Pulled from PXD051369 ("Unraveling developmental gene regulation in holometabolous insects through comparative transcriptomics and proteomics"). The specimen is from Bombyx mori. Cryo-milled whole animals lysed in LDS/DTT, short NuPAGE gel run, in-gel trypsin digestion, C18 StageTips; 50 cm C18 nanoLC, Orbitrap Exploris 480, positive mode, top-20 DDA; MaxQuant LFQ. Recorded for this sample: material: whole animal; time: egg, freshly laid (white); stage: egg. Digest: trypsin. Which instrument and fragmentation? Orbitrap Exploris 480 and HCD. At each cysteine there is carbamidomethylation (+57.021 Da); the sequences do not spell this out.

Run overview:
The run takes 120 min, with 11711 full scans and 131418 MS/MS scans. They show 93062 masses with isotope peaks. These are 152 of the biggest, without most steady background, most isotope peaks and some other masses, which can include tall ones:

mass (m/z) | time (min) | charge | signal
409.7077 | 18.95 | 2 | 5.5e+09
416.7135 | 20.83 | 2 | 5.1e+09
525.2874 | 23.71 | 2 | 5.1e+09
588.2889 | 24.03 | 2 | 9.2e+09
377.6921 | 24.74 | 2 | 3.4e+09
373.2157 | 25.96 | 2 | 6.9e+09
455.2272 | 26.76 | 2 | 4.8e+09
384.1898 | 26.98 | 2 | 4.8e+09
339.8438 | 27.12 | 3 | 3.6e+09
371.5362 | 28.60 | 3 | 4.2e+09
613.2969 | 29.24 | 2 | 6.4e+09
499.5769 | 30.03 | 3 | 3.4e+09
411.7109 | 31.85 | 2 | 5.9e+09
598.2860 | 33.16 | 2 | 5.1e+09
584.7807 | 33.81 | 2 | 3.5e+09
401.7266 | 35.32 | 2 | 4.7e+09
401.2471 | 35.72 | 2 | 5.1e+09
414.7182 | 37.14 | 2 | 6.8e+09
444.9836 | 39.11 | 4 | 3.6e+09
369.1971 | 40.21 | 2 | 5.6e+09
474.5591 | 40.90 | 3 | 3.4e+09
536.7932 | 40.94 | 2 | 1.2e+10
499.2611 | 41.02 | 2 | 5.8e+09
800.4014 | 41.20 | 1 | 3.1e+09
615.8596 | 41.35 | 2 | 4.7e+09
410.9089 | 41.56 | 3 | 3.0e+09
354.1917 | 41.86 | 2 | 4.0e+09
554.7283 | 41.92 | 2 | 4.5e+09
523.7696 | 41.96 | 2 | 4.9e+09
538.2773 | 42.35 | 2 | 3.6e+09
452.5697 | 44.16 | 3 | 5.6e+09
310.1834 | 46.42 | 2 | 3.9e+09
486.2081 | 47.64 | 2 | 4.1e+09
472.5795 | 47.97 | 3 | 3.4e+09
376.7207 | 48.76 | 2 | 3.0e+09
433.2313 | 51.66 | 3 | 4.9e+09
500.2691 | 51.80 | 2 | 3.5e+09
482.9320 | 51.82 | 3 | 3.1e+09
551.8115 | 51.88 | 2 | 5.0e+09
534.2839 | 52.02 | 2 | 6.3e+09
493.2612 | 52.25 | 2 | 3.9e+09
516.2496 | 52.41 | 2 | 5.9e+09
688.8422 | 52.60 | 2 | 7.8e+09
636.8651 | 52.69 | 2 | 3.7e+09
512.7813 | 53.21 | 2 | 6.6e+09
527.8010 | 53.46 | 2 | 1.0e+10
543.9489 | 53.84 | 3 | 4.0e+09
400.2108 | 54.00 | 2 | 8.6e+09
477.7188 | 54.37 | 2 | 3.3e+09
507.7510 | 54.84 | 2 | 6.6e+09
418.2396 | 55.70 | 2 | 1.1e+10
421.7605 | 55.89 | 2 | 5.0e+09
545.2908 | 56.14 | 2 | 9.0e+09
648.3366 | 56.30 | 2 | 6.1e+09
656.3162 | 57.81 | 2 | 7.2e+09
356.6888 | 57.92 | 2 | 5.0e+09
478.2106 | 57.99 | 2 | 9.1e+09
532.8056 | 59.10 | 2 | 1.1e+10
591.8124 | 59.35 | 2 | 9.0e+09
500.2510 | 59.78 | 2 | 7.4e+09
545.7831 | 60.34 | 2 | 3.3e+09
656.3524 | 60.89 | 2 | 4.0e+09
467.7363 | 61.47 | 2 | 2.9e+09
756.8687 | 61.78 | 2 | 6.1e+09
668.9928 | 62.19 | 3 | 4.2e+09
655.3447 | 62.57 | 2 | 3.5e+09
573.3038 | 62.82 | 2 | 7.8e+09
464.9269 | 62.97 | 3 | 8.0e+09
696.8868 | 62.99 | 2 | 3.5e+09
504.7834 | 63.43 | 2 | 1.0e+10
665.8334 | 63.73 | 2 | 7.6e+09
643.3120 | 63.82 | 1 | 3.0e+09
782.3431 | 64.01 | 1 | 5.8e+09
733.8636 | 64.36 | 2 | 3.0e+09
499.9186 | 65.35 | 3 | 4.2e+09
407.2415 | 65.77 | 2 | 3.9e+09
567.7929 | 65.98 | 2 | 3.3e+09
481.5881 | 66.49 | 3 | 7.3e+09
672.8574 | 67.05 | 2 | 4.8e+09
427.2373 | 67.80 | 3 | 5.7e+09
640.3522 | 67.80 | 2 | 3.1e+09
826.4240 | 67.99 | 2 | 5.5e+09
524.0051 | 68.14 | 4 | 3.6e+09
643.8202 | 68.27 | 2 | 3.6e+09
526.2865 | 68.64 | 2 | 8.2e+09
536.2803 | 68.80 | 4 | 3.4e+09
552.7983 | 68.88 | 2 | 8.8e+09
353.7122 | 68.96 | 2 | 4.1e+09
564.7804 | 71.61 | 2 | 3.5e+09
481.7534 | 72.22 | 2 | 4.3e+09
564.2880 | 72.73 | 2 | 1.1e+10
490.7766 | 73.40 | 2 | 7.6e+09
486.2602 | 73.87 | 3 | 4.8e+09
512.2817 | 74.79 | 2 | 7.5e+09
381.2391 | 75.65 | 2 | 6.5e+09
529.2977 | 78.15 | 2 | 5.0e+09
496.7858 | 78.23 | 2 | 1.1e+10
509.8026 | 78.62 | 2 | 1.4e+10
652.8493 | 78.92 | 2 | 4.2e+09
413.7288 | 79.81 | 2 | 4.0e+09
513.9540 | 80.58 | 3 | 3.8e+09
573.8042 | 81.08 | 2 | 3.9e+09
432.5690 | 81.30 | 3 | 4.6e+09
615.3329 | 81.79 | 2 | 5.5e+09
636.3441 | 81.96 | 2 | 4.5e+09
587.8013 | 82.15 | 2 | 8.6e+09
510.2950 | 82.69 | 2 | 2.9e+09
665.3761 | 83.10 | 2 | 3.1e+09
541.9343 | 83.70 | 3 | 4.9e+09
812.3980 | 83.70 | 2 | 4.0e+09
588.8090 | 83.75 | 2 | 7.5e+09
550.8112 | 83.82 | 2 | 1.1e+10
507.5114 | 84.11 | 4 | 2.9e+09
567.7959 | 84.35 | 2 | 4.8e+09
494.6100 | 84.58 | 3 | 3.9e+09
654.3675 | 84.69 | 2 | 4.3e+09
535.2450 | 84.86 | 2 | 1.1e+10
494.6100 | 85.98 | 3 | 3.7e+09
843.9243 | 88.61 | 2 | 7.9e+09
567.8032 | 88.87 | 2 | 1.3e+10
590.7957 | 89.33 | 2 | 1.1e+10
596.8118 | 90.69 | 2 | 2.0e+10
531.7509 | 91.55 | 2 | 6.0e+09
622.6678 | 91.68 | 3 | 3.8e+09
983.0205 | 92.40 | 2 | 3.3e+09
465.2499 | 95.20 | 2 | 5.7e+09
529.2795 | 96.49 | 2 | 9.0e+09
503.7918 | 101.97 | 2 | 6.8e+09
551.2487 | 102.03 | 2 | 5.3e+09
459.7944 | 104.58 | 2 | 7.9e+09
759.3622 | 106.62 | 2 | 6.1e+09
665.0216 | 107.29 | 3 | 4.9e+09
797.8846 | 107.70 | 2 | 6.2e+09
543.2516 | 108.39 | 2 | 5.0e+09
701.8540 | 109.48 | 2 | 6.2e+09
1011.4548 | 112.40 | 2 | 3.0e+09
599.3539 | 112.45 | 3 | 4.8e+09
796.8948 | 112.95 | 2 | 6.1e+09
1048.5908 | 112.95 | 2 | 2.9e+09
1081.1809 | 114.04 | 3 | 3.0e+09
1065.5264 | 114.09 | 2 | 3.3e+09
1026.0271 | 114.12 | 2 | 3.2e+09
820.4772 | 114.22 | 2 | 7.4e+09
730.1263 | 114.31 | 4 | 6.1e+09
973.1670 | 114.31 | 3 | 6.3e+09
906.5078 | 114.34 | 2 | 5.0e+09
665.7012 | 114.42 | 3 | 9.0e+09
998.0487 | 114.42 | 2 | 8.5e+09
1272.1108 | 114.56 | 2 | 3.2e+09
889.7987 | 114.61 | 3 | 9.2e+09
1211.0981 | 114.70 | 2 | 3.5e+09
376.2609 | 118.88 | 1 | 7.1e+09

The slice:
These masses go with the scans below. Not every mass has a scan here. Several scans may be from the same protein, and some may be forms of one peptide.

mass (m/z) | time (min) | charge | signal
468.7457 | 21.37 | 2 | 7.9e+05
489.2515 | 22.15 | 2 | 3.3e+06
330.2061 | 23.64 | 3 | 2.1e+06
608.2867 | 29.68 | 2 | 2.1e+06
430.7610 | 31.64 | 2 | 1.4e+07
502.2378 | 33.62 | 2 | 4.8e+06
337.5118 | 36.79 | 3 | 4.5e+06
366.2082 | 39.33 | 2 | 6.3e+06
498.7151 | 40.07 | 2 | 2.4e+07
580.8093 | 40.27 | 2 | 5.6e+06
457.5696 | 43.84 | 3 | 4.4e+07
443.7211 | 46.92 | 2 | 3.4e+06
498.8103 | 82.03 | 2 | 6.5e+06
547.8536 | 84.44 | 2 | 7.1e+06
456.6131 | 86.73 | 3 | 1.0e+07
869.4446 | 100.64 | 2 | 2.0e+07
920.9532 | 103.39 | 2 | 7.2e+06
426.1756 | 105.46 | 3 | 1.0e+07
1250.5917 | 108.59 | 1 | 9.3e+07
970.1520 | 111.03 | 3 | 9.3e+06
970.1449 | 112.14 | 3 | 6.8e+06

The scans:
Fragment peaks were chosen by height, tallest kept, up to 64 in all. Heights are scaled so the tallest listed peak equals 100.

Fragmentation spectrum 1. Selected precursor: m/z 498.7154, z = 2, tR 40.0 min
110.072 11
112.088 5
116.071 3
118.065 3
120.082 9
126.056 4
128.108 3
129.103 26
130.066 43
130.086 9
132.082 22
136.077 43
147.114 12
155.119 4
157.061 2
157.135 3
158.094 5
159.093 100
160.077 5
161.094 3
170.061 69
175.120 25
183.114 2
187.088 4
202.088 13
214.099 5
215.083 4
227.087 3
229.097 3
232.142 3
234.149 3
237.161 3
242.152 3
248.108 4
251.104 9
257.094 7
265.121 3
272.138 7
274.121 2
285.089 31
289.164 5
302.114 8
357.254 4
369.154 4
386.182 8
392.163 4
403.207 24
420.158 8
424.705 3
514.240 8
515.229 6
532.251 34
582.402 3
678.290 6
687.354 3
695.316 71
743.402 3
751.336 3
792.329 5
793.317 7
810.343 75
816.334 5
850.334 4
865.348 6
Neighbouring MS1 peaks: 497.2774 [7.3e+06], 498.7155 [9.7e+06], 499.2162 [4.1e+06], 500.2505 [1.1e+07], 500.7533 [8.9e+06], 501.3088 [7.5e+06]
First choice: WDYENNR
Assignment confidence: 99%
Source protein: Cytochrome c oxidase subunit 4 (780848, Q1HQ98)
What each peak is:
| m/z | ion |
|---|---|
| 112.088 | imm(R-NH3) |
| 136.077 | imm(Y) |
| 158.094 | y1-NH3 |
| 159.093 | imm(W) |
| 175.120 | y1 |
| 229.097 | internal-NN |
| 272.138 | y2-NH3 |
| 274.121 | a2 |
| 289.164 | y2 |
| 302.114 | b2 |
| 386.182 | y3-NH3 |
| 403.207 | y3 |
| 514.240 | y4-H2O |
| 515.229 | y4-NH3 |
| 532.251 | y4 |
| 678.290 | y5-NH3 |
| 695.316 | y5 |
| 792.329 | y6-H2O |
| 793.317 | y6-NH3 |
| 810.343 | y6 |

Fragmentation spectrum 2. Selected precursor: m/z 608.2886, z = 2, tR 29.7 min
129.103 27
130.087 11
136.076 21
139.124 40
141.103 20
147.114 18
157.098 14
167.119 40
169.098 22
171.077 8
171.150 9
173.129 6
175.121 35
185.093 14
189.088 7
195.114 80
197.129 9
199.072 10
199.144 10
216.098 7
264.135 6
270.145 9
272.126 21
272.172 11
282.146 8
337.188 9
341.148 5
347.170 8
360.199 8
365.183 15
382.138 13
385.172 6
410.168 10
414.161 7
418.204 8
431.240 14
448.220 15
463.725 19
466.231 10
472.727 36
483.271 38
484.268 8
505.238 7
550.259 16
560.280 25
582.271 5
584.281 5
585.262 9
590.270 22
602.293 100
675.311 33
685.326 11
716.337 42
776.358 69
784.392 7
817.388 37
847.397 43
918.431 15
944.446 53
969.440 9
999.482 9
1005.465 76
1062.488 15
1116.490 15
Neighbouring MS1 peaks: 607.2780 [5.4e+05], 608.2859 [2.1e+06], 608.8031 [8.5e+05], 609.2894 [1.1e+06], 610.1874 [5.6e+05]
First choice: VGDPATDEAANR
Assignment confidence: 99%
Source protein: HECT-type E3 ubiquitin transferase (A0A8R2C6D1)
What each peak is:
| m/z | ion |
|---|---|
| 129.103 | a2 |
| 157.098 | b2 |
| 175.121 | y1 |
| 270.145 | internal-PAT |
| 272.126 | b3 |
| 341.148 | internal-GDPA |
| 360.199 | y3 |
| 385.172 | internal-DPAT |
| 431.240 | y4 |
| 463.725 | y9-H2O++ |
| 472.727 | y9++ |
| 560.280 | y5 |
| 675.311 | y6 |
| 776.358 | y7 |
| 847.397 | y8 |
| 944.446 | y9 |
| 1116.490 | y11 |

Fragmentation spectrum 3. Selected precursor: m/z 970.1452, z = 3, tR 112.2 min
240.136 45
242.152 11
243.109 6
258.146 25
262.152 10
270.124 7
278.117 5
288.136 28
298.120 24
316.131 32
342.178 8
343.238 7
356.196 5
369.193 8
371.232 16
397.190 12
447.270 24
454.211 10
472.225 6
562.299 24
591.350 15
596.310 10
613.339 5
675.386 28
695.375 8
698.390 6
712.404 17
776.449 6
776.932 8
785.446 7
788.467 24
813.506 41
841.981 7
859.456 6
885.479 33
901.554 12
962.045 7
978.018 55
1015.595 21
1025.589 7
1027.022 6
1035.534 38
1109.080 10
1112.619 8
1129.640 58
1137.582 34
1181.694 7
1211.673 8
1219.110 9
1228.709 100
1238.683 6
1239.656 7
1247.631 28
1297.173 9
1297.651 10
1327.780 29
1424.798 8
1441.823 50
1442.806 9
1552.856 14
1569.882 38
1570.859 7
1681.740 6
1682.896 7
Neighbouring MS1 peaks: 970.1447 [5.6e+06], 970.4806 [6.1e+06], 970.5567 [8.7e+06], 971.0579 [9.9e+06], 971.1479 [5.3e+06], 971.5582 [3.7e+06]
First choice: EWVGYGFN[Deamidated]GQPNYVDRPDFPLPAIR
Assignment confidence: 99%
Source protein: Cytochrome c oxidase subunit 4 (780848, Q1HQ98)
What each peak is:
| m/z | ion |
|---|---|
| 278.117 | internal-GYG |
| 288.136 | a2 |
| 298.120 | b2-H2O |
| 316.131 | b2 |
| 369.193 | internal-DRP |
| 397.190 | b3-H2O |
| 454.211 | b4-H2O |
| 472.225 | b4 |
| 591.350 | y10++ |
| 698.390 | y12++ |
| 813.506 | y7 |
| 885.479 | y15++ |
| 978.018 | y17++ |
| 1025.589 | y9 |
| 1027.022 | y18-NH3++ |
| 1035.534 | y18++ |
| 1109.080 | y19++ |
| 1137.582 | y20++ |
| 1181.694 | y10 |
| 1219.110 | y21++ |
| 1247.631 | y22++ |
| 1297.173 | y23++ |

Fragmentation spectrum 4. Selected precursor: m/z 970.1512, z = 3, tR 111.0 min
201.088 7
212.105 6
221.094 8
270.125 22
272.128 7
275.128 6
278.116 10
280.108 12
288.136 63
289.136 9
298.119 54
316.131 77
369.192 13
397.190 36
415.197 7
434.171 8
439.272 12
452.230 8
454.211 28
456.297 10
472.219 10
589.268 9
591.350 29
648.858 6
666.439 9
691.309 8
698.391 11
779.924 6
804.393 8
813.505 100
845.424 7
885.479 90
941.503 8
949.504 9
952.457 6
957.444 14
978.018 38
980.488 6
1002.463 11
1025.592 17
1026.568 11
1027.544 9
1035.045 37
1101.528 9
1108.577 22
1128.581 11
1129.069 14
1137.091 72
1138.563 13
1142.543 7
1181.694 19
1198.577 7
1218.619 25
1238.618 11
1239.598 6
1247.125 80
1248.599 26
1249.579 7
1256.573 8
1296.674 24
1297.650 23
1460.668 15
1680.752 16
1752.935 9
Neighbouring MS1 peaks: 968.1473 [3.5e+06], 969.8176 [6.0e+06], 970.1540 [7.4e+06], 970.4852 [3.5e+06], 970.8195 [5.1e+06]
First choice: EWVGYGFNGQPNYVDRPDFPLPAIR with an M+1 precursor
Assignment confidence: 99%
Source protein: Cytochrome c oxidase subunit 4 (780848, Q1HQ98)
What each peak is:
| m/z | ion |
|---|---|
| 212.105 | internal-PN |
| 221.094 | internal-GY |
| 278.116 | internal-NY |
| 288.136 | a2 |
| 298.119 | b2-H2O |
| 316.131 | b2 |
| 369.192 | internal-DRP |
| 397.190 | b3-H2O |
| 415.197 | b3 |
| 439.272 | y4-NH3 |
| 454.211 | b4-H2O |
| 456.297 | y4 |
| 472.219 | b4 |
| 589.268 | internal-PNYVD |
| 591.350 | y10++ |
| 648.858 | y11++ |
| 666.439 | y6 |
| 698.391 | y12++ |
| 779.924 | y13++ |
| 813.505 | y7 |
| 885.479 | y15++ |
| 949.504 | y16++ |
| 978.018 | y17++ |
| 1025.592 | y9 |
| 1035.045 | y18++ |
| 1108.577 | y19++ |
| 1128.581 | y20-NH3++ |
| 1137.091 | y20++ |
| 1181.694 | y10 |
| 1218.619 | y21++ |
| 1238.618 | y22-NH3++ |
| 1247.125 | y22++ |
| 1296.674 | y23++ |
| 1752.935 | y15-NH3 |

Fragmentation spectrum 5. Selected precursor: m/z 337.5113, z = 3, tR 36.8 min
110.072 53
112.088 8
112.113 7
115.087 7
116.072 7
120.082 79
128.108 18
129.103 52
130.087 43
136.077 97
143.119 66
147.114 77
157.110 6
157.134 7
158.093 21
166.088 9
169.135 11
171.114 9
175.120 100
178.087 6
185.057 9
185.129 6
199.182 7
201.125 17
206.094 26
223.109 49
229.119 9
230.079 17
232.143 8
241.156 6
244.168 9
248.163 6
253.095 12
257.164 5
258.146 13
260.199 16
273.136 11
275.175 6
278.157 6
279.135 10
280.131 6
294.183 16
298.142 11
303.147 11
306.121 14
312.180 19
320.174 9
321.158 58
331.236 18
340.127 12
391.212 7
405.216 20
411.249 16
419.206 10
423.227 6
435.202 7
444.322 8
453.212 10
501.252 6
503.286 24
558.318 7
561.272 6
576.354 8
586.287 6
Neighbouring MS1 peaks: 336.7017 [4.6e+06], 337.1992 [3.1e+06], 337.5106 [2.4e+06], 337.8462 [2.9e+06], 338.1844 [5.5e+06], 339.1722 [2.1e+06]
First choice: HDSLFVHR
Assignment confidence: 99%
Source protein: NADH-ubiquinone reductase (733123, Q1HPR5)
What each peak is:
| m/z | ion |
|---|---|
| 110.072 | imm(H) |
| 112.088 | imm(R-NH3) |
| 120.082 | imm(F) |
| 157.110 | y1-H2O |
| 158.093 | y1-NH3 |
| 175.120 | y1 |
| 253.095 | b2 |
| 312.180 | y2 |
| 340.127 | b3 |
| 411.249 | y3 |
| 435.202 | b4-H2O |
| 453.212 | b4 |
| 558.318 | y4 |

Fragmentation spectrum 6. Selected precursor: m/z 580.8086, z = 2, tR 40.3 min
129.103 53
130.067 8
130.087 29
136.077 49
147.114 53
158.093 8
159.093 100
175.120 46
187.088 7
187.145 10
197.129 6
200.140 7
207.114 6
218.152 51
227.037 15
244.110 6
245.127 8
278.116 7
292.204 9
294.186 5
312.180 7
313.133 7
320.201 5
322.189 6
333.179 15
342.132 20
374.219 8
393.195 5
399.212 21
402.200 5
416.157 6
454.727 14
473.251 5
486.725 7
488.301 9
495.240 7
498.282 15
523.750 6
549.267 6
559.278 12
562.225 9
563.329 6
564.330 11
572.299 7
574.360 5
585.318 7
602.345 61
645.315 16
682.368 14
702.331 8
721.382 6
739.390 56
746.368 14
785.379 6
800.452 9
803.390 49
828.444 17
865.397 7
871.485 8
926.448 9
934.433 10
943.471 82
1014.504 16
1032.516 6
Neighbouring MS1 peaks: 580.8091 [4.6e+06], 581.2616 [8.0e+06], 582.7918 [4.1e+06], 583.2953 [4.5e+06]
First choice: RIFANPEDAK
Assignment confidence: 99%
Source protein: Microsomal glutathione S-transferase 1 (A0A8R2QXT0)
What each peak is:
| m/z | ion |
|---|---|
| 129.103 | y1-H2O |
| 130.087 | y1-NH3 |
| 147.114 | y1 |
| 200.140 | y2-H2O |
| 218.152 | y2 |
| 333.179 | y3 |
| 342.132 | internal-PED |
| 488.301 | b4 |
| 559.278 | y5 |
| 572.299 | precursor-NH3++ |
| 585.318 | b5-NH3 |
| 602.345 | b5 |
| 682.368 | b6-NH3 |
| 800.452 | a7 |
| 828.444 | b7 |
| 926.448 | b8-NH3 |
| 943.471 | b8 |
| 1014.504 | b9 |

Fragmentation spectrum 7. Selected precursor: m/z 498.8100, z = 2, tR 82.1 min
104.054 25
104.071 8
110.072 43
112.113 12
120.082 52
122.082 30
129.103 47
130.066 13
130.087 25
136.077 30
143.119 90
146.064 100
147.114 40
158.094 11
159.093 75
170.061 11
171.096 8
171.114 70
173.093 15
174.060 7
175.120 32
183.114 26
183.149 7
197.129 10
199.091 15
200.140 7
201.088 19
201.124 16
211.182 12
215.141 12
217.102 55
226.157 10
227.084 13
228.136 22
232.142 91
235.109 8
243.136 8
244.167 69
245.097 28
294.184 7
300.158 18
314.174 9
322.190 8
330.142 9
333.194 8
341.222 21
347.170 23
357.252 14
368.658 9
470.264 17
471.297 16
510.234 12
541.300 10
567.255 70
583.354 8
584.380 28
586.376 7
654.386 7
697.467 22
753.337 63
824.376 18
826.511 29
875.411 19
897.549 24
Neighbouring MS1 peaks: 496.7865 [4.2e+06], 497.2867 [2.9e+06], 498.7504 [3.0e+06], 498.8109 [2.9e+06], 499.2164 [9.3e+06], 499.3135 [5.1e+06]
First choice: VAEILNLPK
Assignment confidence: 99%
Source protein: NADH-ubiquinone reductase (733123, Q1HPR5)
What each peak is:
| m/z | ion |
|---|---|
| 129.103 | y1-H2O |
| 130.087 | y1-NH3 |
| 143.119 | a2 |
| 147.114 | y1 |
| 171.114 | b2 |
| 226.157 | y2-H2O |
| 244.167 | y2 |
| 300.158 | b3 |
| 314.174 | internal-AEI |
| 341.222 | internal-ILN |
| 357.252 | y3 |
| 470.264 | internal-EILN |
| 471.297 | y4 |
| 584.380 | y5 |
| 697.467 | y6 |
| 826.511 | y7 |
| 897.549 | y8 |

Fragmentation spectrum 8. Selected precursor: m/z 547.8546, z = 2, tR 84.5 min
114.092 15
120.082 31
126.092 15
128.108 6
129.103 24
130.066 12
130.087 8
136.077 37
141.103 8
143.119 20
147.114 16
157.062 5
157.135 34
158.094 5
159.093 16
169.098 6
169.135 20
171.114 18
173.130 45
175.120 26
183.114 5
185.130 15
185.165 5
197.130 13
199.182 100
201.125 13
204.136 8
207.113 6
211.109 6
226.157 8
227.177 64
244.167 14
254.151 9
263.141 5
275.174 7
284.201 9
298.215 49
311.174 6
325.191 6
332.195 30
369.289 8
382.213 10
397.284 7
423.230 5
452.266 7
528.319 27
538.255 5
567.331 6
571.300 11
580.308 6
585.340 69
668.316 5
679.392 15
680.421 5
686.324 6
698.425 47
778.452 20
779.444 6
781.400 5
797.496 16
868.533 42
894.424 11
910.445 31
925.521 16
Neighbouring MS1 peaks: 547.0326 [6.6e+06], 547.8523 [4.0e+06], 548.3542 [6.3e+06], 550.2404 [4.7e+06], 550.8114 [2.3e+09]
First choice: LIAVIGPVGAGK
Assignment confidence: 99%
Source protein: Multidrug resistance-associated protein lethal(2)03659 (A0A8R2M0Z3)
What each peak is:
| m/z | ion |
|---|---|
| 129.103 | y1-H2O |
| 130.087 | y1-NH3 |
| 143.119 | internal-AV-CO |
| 147.114 | y1 |
| 157.135 | internal-IA-CO |
| 169.135 | internal-PV-CO |
| 171.114 | internal-AV |
| 185.130 | internal-IA |
| 197.130 | internal-PV |
| 199.182 | a2 |
| 204.136 | y2 |
| 227.177 | b2 |
| 254.151 | internal-GPV |
| 275.174 | y3 |
| 284.201 | internal-IAV |
| 298.215 | b3 |
| 311.174 | internal-GPVG |
| 325.191 | internal-PVGA |
| 332.195 | y4 |
| 369.289 | a4 |
| 382.213 | internal-PVGAG |
| 397.284 | b4 |
| 528.319 | y6 |
| 585.340 | y7 |
| 698.425 | y8 |
| 797.496 | y9 |
| 868.533 | y10 |

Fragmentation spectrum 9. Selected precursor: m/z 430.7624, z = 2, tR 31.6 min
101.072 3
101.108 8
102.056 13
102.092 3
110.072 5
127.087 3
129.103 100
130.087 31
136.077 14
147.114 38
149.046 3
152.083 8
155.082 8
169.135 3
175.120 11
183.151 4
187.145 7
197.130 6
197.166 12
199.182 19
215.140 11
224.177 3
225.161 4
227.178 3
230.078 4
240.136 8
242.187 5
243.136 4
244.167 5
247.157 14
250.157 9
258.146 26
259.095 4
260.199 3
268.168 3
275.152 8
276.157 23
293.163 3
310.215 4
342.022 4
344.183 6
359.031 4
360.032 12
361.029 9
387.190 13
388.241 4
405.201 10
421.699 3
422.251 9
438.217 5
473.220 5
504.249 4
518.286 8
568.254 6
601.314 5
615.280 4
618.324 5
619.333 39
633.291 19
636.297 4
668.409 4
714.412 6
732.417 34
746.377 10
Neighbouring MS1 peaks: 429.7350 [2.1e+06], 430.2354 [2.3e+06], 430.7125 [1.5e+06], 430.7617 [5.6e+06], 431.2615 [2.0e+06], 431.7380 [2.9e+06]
First choice: KLTLEEK
Assignment confidence: 99%
Source protein: Cytochrome c oxidase subunit 4 (780848, Q1HQ98)
What each peak is:
| m/z | ion |
|---|---|
| 101.108 | a1 |
| 102.056 | imm(E) |
| 129.103 | y1-H2O |
| 130.087 | y1-NH3 |
| 147.114 | y1 |
| 224.177 | b2-H2O |
| 225.161 | b2-NH3 |
| 242.187 | b2 |
| 258.146 | y2-H2O |
| 276.157 | y2 |
| 344.183 | internal-TLE |
| 387.190 | y3-H2O |
| 405.201 | y3 |
| 422.251 | precursor-NH3++ |
| 518.286 | y4 |
| 619.333 | y5 |
| 714.412 | b6 |
| 732.417 | y6 |

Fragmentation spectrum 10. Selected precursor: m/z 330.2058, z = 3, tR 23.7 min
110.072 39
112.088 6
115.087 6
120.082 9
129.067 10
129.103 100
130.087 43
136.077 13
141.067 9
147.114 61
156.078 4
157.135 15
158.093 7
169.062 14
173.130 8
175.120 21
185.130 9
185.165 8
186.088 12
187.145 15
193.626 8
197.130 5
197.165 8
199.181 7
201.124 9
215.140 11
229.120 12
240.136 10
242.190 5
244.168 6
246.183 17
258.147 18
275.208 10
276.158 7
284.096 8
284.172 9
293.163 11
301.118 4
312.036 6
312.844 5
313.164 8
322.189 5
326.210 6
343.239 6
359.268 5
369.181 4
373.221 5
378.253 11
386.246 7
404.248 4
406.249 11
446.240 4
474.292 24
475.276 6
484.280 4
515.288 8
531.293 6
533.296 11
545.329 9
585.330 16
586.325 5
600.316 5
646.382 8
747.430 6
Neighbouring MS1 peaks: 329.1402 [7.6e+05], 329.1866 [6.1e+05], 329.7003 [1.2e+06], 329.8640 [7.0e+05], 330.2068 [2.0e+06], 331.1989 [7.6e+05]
Against scan 9, the neutral mass is about 128.09 Da heavier. Recurring here: that scan's b2 and y1. Shifted by that mass: scan 9's y2 to 404.248 (y3 here), y3 to 533.296 (y4 here), y4 to 646.382 (y5 here), y5 to 747.430 (y6 here).
First choice: KLTLEEKK
Assignment confidence: 90%
Source protein: Cytochrome c oxidase subunit 4 (780848, Q1HQ98)
What each peak is:
| m/z | ion |
|---|---|
| 129.103 | y1-H2O |
| 130.087 | y1-NH3 |
| 147.114 | y1 |
| 193.626 | y3-H2O++ |
| 242.190 | b2 |
| 258.147 | y4-H2O++ |
| 275.208 | y2 |
| 326.210 | b3-NH3 |
| 343.239 | b3 |
| 386.246 | y3-H2O |
| 404.248 | y3 |
| 515.288 | y4-H2O |
| 533.296 | y4 |
| 646.382 | y5 |
| 747.430 | y6 |

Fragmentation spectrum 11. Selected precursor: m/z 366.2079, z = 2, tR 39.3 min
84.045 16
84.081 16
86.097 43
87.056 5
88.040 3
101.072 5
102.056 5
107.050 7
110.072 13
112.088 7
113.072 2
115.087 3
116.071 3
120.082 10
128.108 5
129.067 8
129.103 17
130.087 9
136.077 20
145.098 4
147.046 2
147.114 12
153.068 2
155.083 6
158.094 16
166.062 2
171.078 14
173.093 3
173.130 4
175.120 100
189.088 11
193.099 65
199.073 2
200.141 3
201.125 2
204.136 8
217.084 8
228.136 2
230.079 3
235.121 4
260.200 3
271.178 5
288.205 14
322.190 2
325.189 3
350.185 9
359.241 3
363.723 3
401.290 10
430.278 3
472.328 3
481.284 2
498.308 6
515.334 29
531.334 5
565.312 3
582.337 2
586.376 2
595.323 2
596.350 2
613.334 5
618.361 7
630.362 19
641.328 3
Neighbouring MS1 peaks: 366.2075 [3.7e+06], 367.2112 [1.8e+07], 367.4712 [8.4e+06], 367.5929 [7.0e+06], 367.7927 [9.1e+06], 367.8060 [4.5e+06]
First choice: SEGGLLR
Assignment confidence: 30%
Lower-ranked matches: none of these (70%)
Source protein: Atrial natriuretic peptide-converting enzyme (A0A8R2HMJ5), if the peptide is right
What each peak is:
| m/z | ion |
|---|---|
| 84.045 | imm(E-H2O) |
| 86.097 | imm(L/I) |
| 102.056 | imm(E) |
| 112.088 | imm(R-NH3) |
| 158.094 | y1-NH3 |
| 175.120 | y1 |
| 189.088 | a2 |
| 199.073 | b2-H2O |
| 217.084 | b2 |
| 228.136 | internal-GGL |
| 271.178 | y2-NH3 |
| 288.205 | y2 |
| 401.290 | y3 |
| 498.308 | y5-NH3 |
| 515.334 | y5 |

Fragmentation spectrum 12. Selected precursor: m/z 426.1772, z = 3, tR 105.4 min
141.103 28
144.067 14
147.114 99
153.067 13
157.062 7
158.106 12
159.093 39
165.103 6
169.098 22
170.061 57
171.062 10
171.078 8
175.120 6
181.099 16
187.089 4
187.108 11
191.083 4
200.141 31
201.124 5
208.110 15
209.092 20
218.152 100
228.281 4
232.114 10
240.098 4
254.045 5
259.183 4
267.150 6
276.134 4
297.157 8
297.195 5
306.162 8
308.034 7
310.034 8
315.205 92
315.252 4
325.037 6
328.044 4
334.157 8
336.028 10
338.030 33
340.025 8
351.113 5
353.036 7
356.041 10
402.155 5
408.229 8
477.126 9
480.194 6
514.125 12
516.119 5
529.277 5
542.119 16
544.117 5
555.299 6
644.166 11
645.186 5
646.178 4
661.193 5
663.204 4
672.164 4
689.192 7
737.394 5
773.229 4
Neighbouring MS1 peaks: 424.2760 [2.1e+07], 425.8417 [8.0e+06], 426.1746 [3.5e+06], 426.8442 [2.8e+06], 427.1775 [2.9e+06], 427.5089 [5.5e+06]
First choice: not identified

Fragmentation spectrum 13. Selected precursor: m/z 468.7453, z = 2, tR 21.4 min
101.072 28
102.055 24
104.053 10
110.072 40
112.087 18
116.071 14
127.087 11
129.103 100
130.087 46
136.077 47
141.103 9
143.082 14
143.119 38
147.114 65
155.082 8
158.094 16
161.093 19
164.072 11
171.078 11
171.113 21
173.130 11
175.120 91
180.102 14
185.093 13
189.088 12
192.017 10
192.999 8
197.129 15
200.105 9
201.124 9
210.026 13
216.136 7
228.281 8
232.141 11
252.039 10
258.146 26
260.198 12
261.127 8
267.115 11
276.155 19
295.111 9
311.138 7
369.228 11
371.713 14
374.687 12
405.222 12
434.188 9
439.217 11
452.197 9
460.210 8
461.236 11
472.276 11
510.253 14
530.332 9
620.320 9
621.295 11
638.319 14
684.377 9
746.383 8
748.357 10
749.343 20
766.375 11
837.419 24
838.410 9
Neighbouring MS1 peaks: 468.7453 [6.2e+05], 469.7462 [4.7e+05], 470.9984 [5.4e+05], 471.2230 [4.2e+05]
First choice: VAQQAYEK
Assignment confidence: 99%
Source protein: Multidrug resistance-associated protein lethal(2)03659 (A0A8R2M0Z3)
What each peak is:
| m/z | ion |
|---|---|
| 101.072 | imm(Q) |
| 102.055 | imm(E) |
| 129.103 | y1-H2O |
| 130.087 | y1-NH3 |
| 136.077 | imm(Y) |
| 143.119 | a2 |
| 147.114 | y1 |
| 171.113 | b2 |
| 258.146 | y2-H2O |
| 276.155 | y2 |
| 374.687 | y6-H2O++ |
| 439.217 | y3 |
| 510.253 | y4 |
| 621.295 | y5-NH3 |
| 638.319 | y5 |
| 748.357 | y6-H2O |
| 749.343 | y6-NH3 |
| 766.375 | y6 |
| 837.419 | y7 |

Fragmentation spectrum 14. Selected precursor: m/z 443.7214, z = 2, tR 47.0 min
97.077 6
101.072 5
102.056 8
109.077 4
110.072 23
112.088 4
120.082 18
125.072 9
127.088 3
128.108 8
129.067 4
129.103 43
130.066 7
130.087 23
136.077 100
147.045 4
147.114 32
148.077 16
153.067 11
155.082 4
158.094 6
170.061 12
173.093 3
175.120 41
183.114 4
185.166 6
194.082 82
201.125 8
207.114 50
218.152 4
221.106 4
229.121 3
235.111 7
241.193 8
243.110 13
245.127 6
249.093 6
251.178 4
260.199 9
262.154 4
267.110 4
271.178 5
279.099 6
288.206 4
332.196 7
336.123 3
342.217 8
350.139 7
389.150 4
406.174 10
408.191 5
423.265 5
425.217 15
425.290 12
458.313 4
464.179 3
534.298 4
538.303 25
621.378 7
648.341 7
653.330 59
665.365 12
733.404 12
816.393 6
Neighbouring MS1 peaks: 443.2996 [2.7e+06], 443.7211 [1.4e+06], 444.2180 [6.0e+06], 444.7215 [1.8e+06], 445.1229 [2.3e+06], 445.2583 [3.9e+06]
First choice: unassigned

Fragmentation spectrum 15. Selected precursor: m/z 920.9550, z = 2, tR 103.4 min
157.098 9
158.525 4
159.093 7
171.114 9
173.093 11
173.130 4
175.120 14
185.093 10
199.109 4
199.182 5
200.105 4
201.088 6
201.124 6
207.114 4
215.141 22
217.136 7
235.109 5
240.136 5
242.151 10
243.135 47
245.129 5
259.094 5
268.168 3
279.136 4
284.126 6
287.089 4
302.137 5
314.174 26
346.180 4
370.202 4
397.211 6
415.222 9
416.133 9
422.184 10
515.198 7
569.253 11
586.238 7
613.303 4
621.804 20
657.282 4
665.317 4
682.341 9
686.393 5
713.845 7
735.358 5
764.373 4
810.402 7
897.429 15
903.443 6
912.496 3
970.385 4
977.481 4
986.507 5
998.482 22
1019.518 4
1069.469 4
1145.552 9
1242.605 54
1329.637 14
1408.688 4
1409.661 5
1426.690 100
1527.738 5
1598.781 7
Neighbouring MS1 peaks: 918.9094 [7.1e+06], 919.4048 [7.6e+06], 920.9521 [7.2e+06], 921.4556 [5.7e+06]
First choice: IEATPSPFTSQLFSCR
Assignment confidence: 99%
Source protein: Uncharacterized protein (A0A8R2M3P1)
What each peak is:
| m/z | ion |
|---|---|
| 157.098 | internal-PS-CO |
| 171.114 | internal-TP-CO |
| 173.093 | internal-AT |
| 175.120 | y1 |
| 185.093 | internal-PS |
| 199.109 | internal-TP |
| 201.088 | internal-EA |
| 207.114 | internal-FS-CO |
| 215.141 | a2 |
| 217.136 | internal-PF-CO |
| 235.109 | internal-FS |
| 242.151 | internal-QL |
| 243.135 | b2 |
| 245.129 | internal-PF |
| 284.126 | internal-EAT-H2O |
| 302.137 | internal-EAT |
| 314.174 | b3 |
| 346.180 | internal-PFT |
| 397.211 | b4-H2O |
| 415.222 | b4 |
| 422.184 | y3 |
| 569.253 | y4 |
| 621.804 | y10++ |
| 665.317 | y11++ |
| 682.341 | y5 |
| 713.845 | y12++ |
| 764.373 | y13++ |
| 810.402 | y6 |
| 897.429 | y7 |
| 998.482 | y8 |
| 1145.552 | y9 |
| 1242.605 | y10 |
| 1329.637 | y11 |
| 1408.688 | y12-H2O |
| 1409.661 | y12-NH3 |
| 1426.690 | y12 |
| 1527.738 | y13 |
| 1598.781 | y14 |

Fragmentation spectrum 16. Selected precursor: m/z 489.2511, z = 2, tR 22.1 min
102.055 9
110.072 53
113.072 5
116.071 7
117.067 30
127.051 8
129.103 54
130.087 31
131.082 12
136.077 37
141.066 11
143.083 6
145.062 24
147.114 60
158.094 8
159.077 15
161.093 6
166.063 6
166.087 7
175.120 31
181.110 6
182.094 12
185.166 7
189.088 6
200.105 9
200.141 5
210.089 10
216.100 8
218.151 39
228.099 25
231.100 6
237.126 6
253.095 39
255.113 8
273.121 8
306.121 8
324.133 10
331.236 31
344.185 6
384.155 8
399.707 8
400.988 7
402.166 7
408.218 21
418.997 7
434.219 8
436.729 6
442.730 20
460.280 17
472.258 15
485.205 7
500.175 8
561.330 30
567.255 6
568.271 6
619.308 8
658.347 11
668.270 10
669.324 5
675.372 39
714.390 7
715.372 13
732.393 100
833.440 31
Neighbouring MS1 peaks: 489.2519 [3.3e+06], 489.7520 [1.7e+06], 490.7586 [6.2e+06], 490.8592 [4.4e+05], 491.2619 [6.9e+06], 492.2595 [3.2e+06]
First choice: GSTGNTELAK
Assignment confidence: 99%
Source protein: Cytochrome c oxidase subunit 4 (780848, Q1HQ98)
What each peak is:
| m/z | ion |
|---|---|
| 102.055 | imm(E) |
| 117.067 | a2 |
| 127.051 | b2-H2O |
| 129.103 | y1-H2O |
| 130.087 | y1-NH3 |
| 131.082 | internal-TG-CO |
| 141.066 | internal-TG-H2O |
| 145.062 | b2 |
| 147.114 | y1 |
| 159.077 | internal-TG |
| 161.093 | internal-ST-CO |
| 189.088 | internal-ST |
| 200.141 | y2-H2O |
| 216.100 | internal-NT |
| 218.151 | y2 |
| 228.099 | b3-H2O |
| 231.100 | internal-TE |
| 255.113 | internal-TGN-H2O |
| 273.121 | internal-TGN |
| 331.236 | y3 |
| 344.185 | internal-TEL |
| 402.166 | internal-GNTE |
| 408.218 | y8-H2O++ |
| 460.280 | y4 |
| 561.330 | y5 |
| 658.347 | y6-NH3 |
| 675.372 | y6 |
| 715.372 | y7-NH3 |
| 732.393 | y7 |
| 833.440 | y8 |

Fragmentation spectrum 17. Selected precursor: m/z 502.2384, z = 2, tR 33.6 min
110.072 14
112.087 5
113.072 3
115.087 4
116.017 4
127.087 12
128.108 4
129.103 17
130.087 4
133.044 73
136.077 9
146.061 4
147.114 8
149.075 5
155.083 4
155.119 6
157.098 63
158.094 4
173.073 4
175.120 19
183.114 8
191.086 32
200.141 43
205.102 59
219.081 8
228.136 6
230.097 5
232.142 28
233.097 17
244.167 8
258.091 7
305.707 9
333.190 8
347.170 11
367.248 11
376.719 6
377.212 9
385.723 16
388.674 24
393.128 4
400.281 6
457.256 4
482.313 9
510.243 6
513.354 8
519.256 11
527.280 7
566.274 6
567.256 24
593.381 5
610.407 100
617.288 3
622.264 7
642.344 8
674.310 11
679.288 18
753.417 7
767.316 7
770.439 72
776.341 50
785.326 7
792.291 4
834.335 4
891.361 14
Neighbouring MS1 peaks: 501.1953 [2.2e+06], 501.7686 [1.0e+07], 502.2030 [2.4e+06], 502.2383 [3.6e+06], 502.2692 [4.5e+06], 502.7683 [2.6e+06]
First choice: NLPCADSAR
Assignment confidence: 85%
Lower-ranked matches: none of these (15%)
Source protein: Uncharacterized protein (A0A8R2M3P1)
What each peak is:
| m/z | ion |
|---|---|
| 112.087 | imm(R-NH3) |
| 133.044 | imm(C(cam)) |
| 158.094 | y1-NH3 |
| 175.120 | y1 |
| 200.141 | a2 |
| 228.136 | b2 |
| 333.190 | y3 |
| 388.674 | y7++ |
| 519.256 | y5 |
| 679.288 | y6 |
| 776.341 | y7 |
Probable co-eluting peptide: TMCPIRPK, charge 2, m/z 501.77; its peaks: y1 147.114, b2 233.097, y2 244.167, b3 393.128, y4 513.354, y5 610.407, y6 770.439

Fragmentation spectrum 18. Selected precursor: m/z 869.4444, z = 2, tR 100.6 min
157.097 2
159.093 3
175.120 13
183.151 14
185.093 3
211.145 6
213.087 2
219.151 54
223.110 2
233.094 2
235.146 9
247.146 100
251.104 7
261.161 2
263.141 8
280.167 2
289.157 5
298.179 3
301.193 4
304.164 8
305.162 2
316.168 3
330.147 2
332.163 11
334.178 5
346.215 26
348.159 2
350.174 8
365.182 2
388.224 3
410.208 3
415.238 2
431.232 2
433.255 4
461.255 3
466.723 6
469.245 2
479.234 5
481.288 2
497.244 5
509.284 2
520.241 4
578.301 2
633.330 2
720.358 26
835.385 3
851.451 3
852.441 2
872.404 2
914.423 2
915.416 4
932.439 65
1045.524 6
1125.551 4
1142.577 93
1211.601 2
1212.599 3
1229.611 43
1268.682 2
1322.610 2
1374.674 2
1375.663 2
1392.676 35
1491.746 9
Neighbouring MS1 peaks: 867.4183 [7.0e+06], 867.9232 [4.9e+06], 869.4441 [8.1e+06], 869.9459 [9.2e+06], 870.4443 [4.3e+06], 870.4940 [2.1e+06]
First choice: VFVYSPIPDSLSEER
Assignment confidence: 99%
Source protein: Cytochrome c oxidase subunit 4 (780848, Q1HQ98)
What each peak is:
| m/z | ion |
|---|---|
| 157.097 | internal-SP-CO |
| 175.120 | y1 |
| 183.151 | internal-PI-CO |
| 185.093 | internal-SP |
| 211.145 | internal-PI |
| 213.087 | internal-PD |
| 219.151 | a2 |
| 223.110 | internal-YS-CO |
| 233.094 | internal-YS-H2O |
| 235.146 | internal-VY-CO |
| 247.146 | b2 |
| 251.104 | internal-YS |
| 263.141 | internal-VY |
| 280.167 | internal-SPI-H2O |
| 298.179 | internal-SPI |
| 304.164 | y2 |
| 330.147 | internal-YSP-H2O |
| 332.163 | internal-VYS-H2O |
| 346.215 | b3 |
| 348.159 | internal-YSP |
| 350.174 | internal-VYS |
| 410.208 | internal-FVY |
| 466.723 | y8++ |
| 481.288 | a4 |
| 497.244 | internal-FVYS |
| 509.284 | b4 |
| 520.241 | y4 |
| 578.301 | b5-H2O |
| 633.330 | y5 |
| 720.358 | y6 |
| 835.385 | y7 |
| 914.423 | y8-H2O |
| 915.416 | y8-NH3 |
| 932.439 | y8 |
| 1045.524 | y9 |
| 1125.551 | y10-NH3 |
| 1142.577 | y10 |
| 1211.601 | y11-H2O |
| 1212.599 | y11-H2O 13C |
| 1229.611 | y11 |
| 1374.674 | y12-H2O |
| 1392.676 | y12 |
| 1491.746 | y13 |

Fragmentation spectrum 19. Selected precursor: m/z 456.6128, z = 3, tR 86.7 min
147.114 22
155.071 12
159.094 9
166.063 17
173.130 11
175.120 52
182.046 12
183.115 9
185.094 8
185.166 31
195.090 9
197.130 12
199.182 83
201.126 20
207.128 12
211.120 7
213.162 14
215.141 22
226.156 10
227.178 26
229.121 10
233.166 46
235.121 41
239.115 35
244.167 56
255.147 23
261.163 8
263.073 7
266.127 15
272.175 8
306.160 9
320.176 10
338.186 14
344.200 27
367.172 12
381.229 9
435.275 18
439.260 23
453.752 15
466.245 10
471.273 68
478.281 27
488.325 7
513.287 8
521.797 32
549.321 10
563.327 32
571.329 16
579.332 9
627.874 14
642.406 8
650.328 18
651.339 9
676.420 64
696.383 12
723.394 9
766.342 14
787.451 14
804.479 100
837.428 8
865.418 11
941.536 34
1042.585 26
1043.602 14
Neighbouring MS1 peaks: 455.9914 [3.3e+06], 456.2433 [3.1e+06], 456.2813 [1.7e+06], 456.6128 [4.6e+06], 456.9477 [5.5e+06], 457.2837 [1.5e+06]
First choice: ILVTHQLQFLR
Assignment confidence: 99%
Source protein: Multidrug resistance-associated protein lethal(2)03659 (A0A8R2M0Z3)
What each peak is:
| m/z | ion |
|---|---|
| 173.130 | internal-VT-CO |
| 175.120 | y1 |
| 183.115 | internal-VT-H2O |
| 185.166 | internal-LV-CO |
| 199.182 | a2 |
| 201.126 | internal-VT |
| 211.120 | internal-TH-CO |
| 213.162 | internal-LV |
| 227.178 | b2 |
| 233.166 | internal-FL-CO |
| 239.115 | internal-TH |
| 261.163 | internal-FL |
| 266.127 | internal-HQ |
| 320.176 | internal-VTH-H2O |
| 338.186 | internal-VTH |
| 367.172 | internal-THQ |
| 435.275 | y3 |
| 466.245 | internal-VTHQ |
| 471.273 | y7++ |
| 513.287 | y8-NH3++ |
| 521.797 | y8++ |
| 571.329 | y9++ |
| 627.874 | y10++ |
| 676.420 | y5 |
| 787.451 | y6-NH3 |
| 804.479 | y6 |
| 941.536 | y7 |
| 1042.585 | y8 |

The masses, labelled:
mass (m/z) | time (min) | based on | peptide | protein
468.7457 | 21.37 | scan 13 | VAQQAYEK | Multidrug resistance-associated protein lethal(2)03659 (A0A8R2M0Z3)
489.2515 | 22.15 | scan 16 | GSTGNTELAK | Cytochrome c oxidase subunit 4 (Q1HQ98)
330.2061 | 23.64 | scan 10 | KLTLEEKK | Cytochrome c oxidase subunit 4 (Q1HQ98)
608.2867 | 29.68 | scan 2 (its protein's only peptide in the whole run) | VGDPATDEAANR | HECT-type E3 ubiquitin transferase (A0A8R2C6D1) (rests on one peptide)
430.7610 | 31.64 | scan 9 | KLTLEEK | Cytochrome c oxidase subunit 4 (Q1HQ98)
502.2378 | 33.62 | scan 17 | NLPCADSAR | Uncharacterized protein (A0A8R2M3P1)
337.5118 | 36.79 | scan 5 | HDSLFVHR | NADH-ubiquinone reductase (Q1HPR5)
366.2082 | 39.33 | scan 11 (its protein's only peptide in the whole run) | SEGGLLR (only a guess) | Atrial natriuretic peptide-converting enzyme (A0A8R2HMJ5), if the peptide is right (rests on one peptide)
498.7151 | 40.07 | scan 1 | WDYENNR | Cytochrome c oxidase subunit 4 (Q1HQ98)
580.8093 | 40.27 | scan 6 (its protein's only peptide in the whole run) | RIFANPEDAK | Microsomal glutathione S-transferase 1 (A0A8R2QXT0) (rests on one peptide)
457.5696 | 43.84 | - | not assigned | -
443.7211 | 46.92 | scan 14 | not assigned | -
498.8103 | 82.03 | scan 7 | VAEILNLPK | NADH-ubiquinone reductase (Q1HPR5)
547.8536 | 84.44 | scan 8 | LIAVIGPVGAGK | Multidrug resistance-associated protein lethal(2)03659 (A0A8R2M0Z3)
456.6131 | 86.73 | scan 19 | ILVTHQLQFLR | Multidrug resistance-associated protein lethal(2)03659 (A0A8R2M0Z3)
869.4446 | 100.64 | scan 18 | VFVYSPIPDSLSEER | Cytochrome c oxidase subunit 4 (Q1HQ98)
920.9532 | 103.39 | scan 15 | IEATPSPFTSQLFSCR | Uncharacterized protein (A0A8R2M3P1)
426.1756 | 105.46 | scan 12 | not assigned | -
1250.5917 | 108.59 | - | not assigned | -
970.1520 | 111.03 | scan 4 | EWVGYGFNGQPNYVDRPDFPLPAIR with an M+1 precursor | Cytochrome c oxidase subunit 4 (Q1HQ98)
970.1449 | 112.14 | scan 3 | EWVGYGFN[Deamidated]GQPNYVDRPDFPLPAIR | Cytochrome c oxidase subunit 4 (Q1HQ98)

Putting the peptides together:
- Scans 1, 3, 4, 9, 10, 16 and 18: 6 peptides of Cytochrome c oxidase subunit 4 (780848, Q1HQ98). These scans cover residues 23-32, 37-61, 82-89, 133-147 and 170-176 of its 178 residues.
- Scans 5 and 7: 2 peptides of NADH-ubiquinone reductase (733123, Q1HPR5). These scans cover residues 28-35 and 95-103 of its 245 residues.
- Scans 8, 13 and 19: 3 peptides of Multidrug resistance-associated protein lethal(2)03659 (A0A8R2M0Z3). These scans cover residues 545-556, 693-703 and 1417-1424 of its 1432 residues.
- Scans 15 and 17: 2 peptides of Uncharacterized protein (A0A8R2M3P1). These scans cover residues 32-56 of its 126 residues.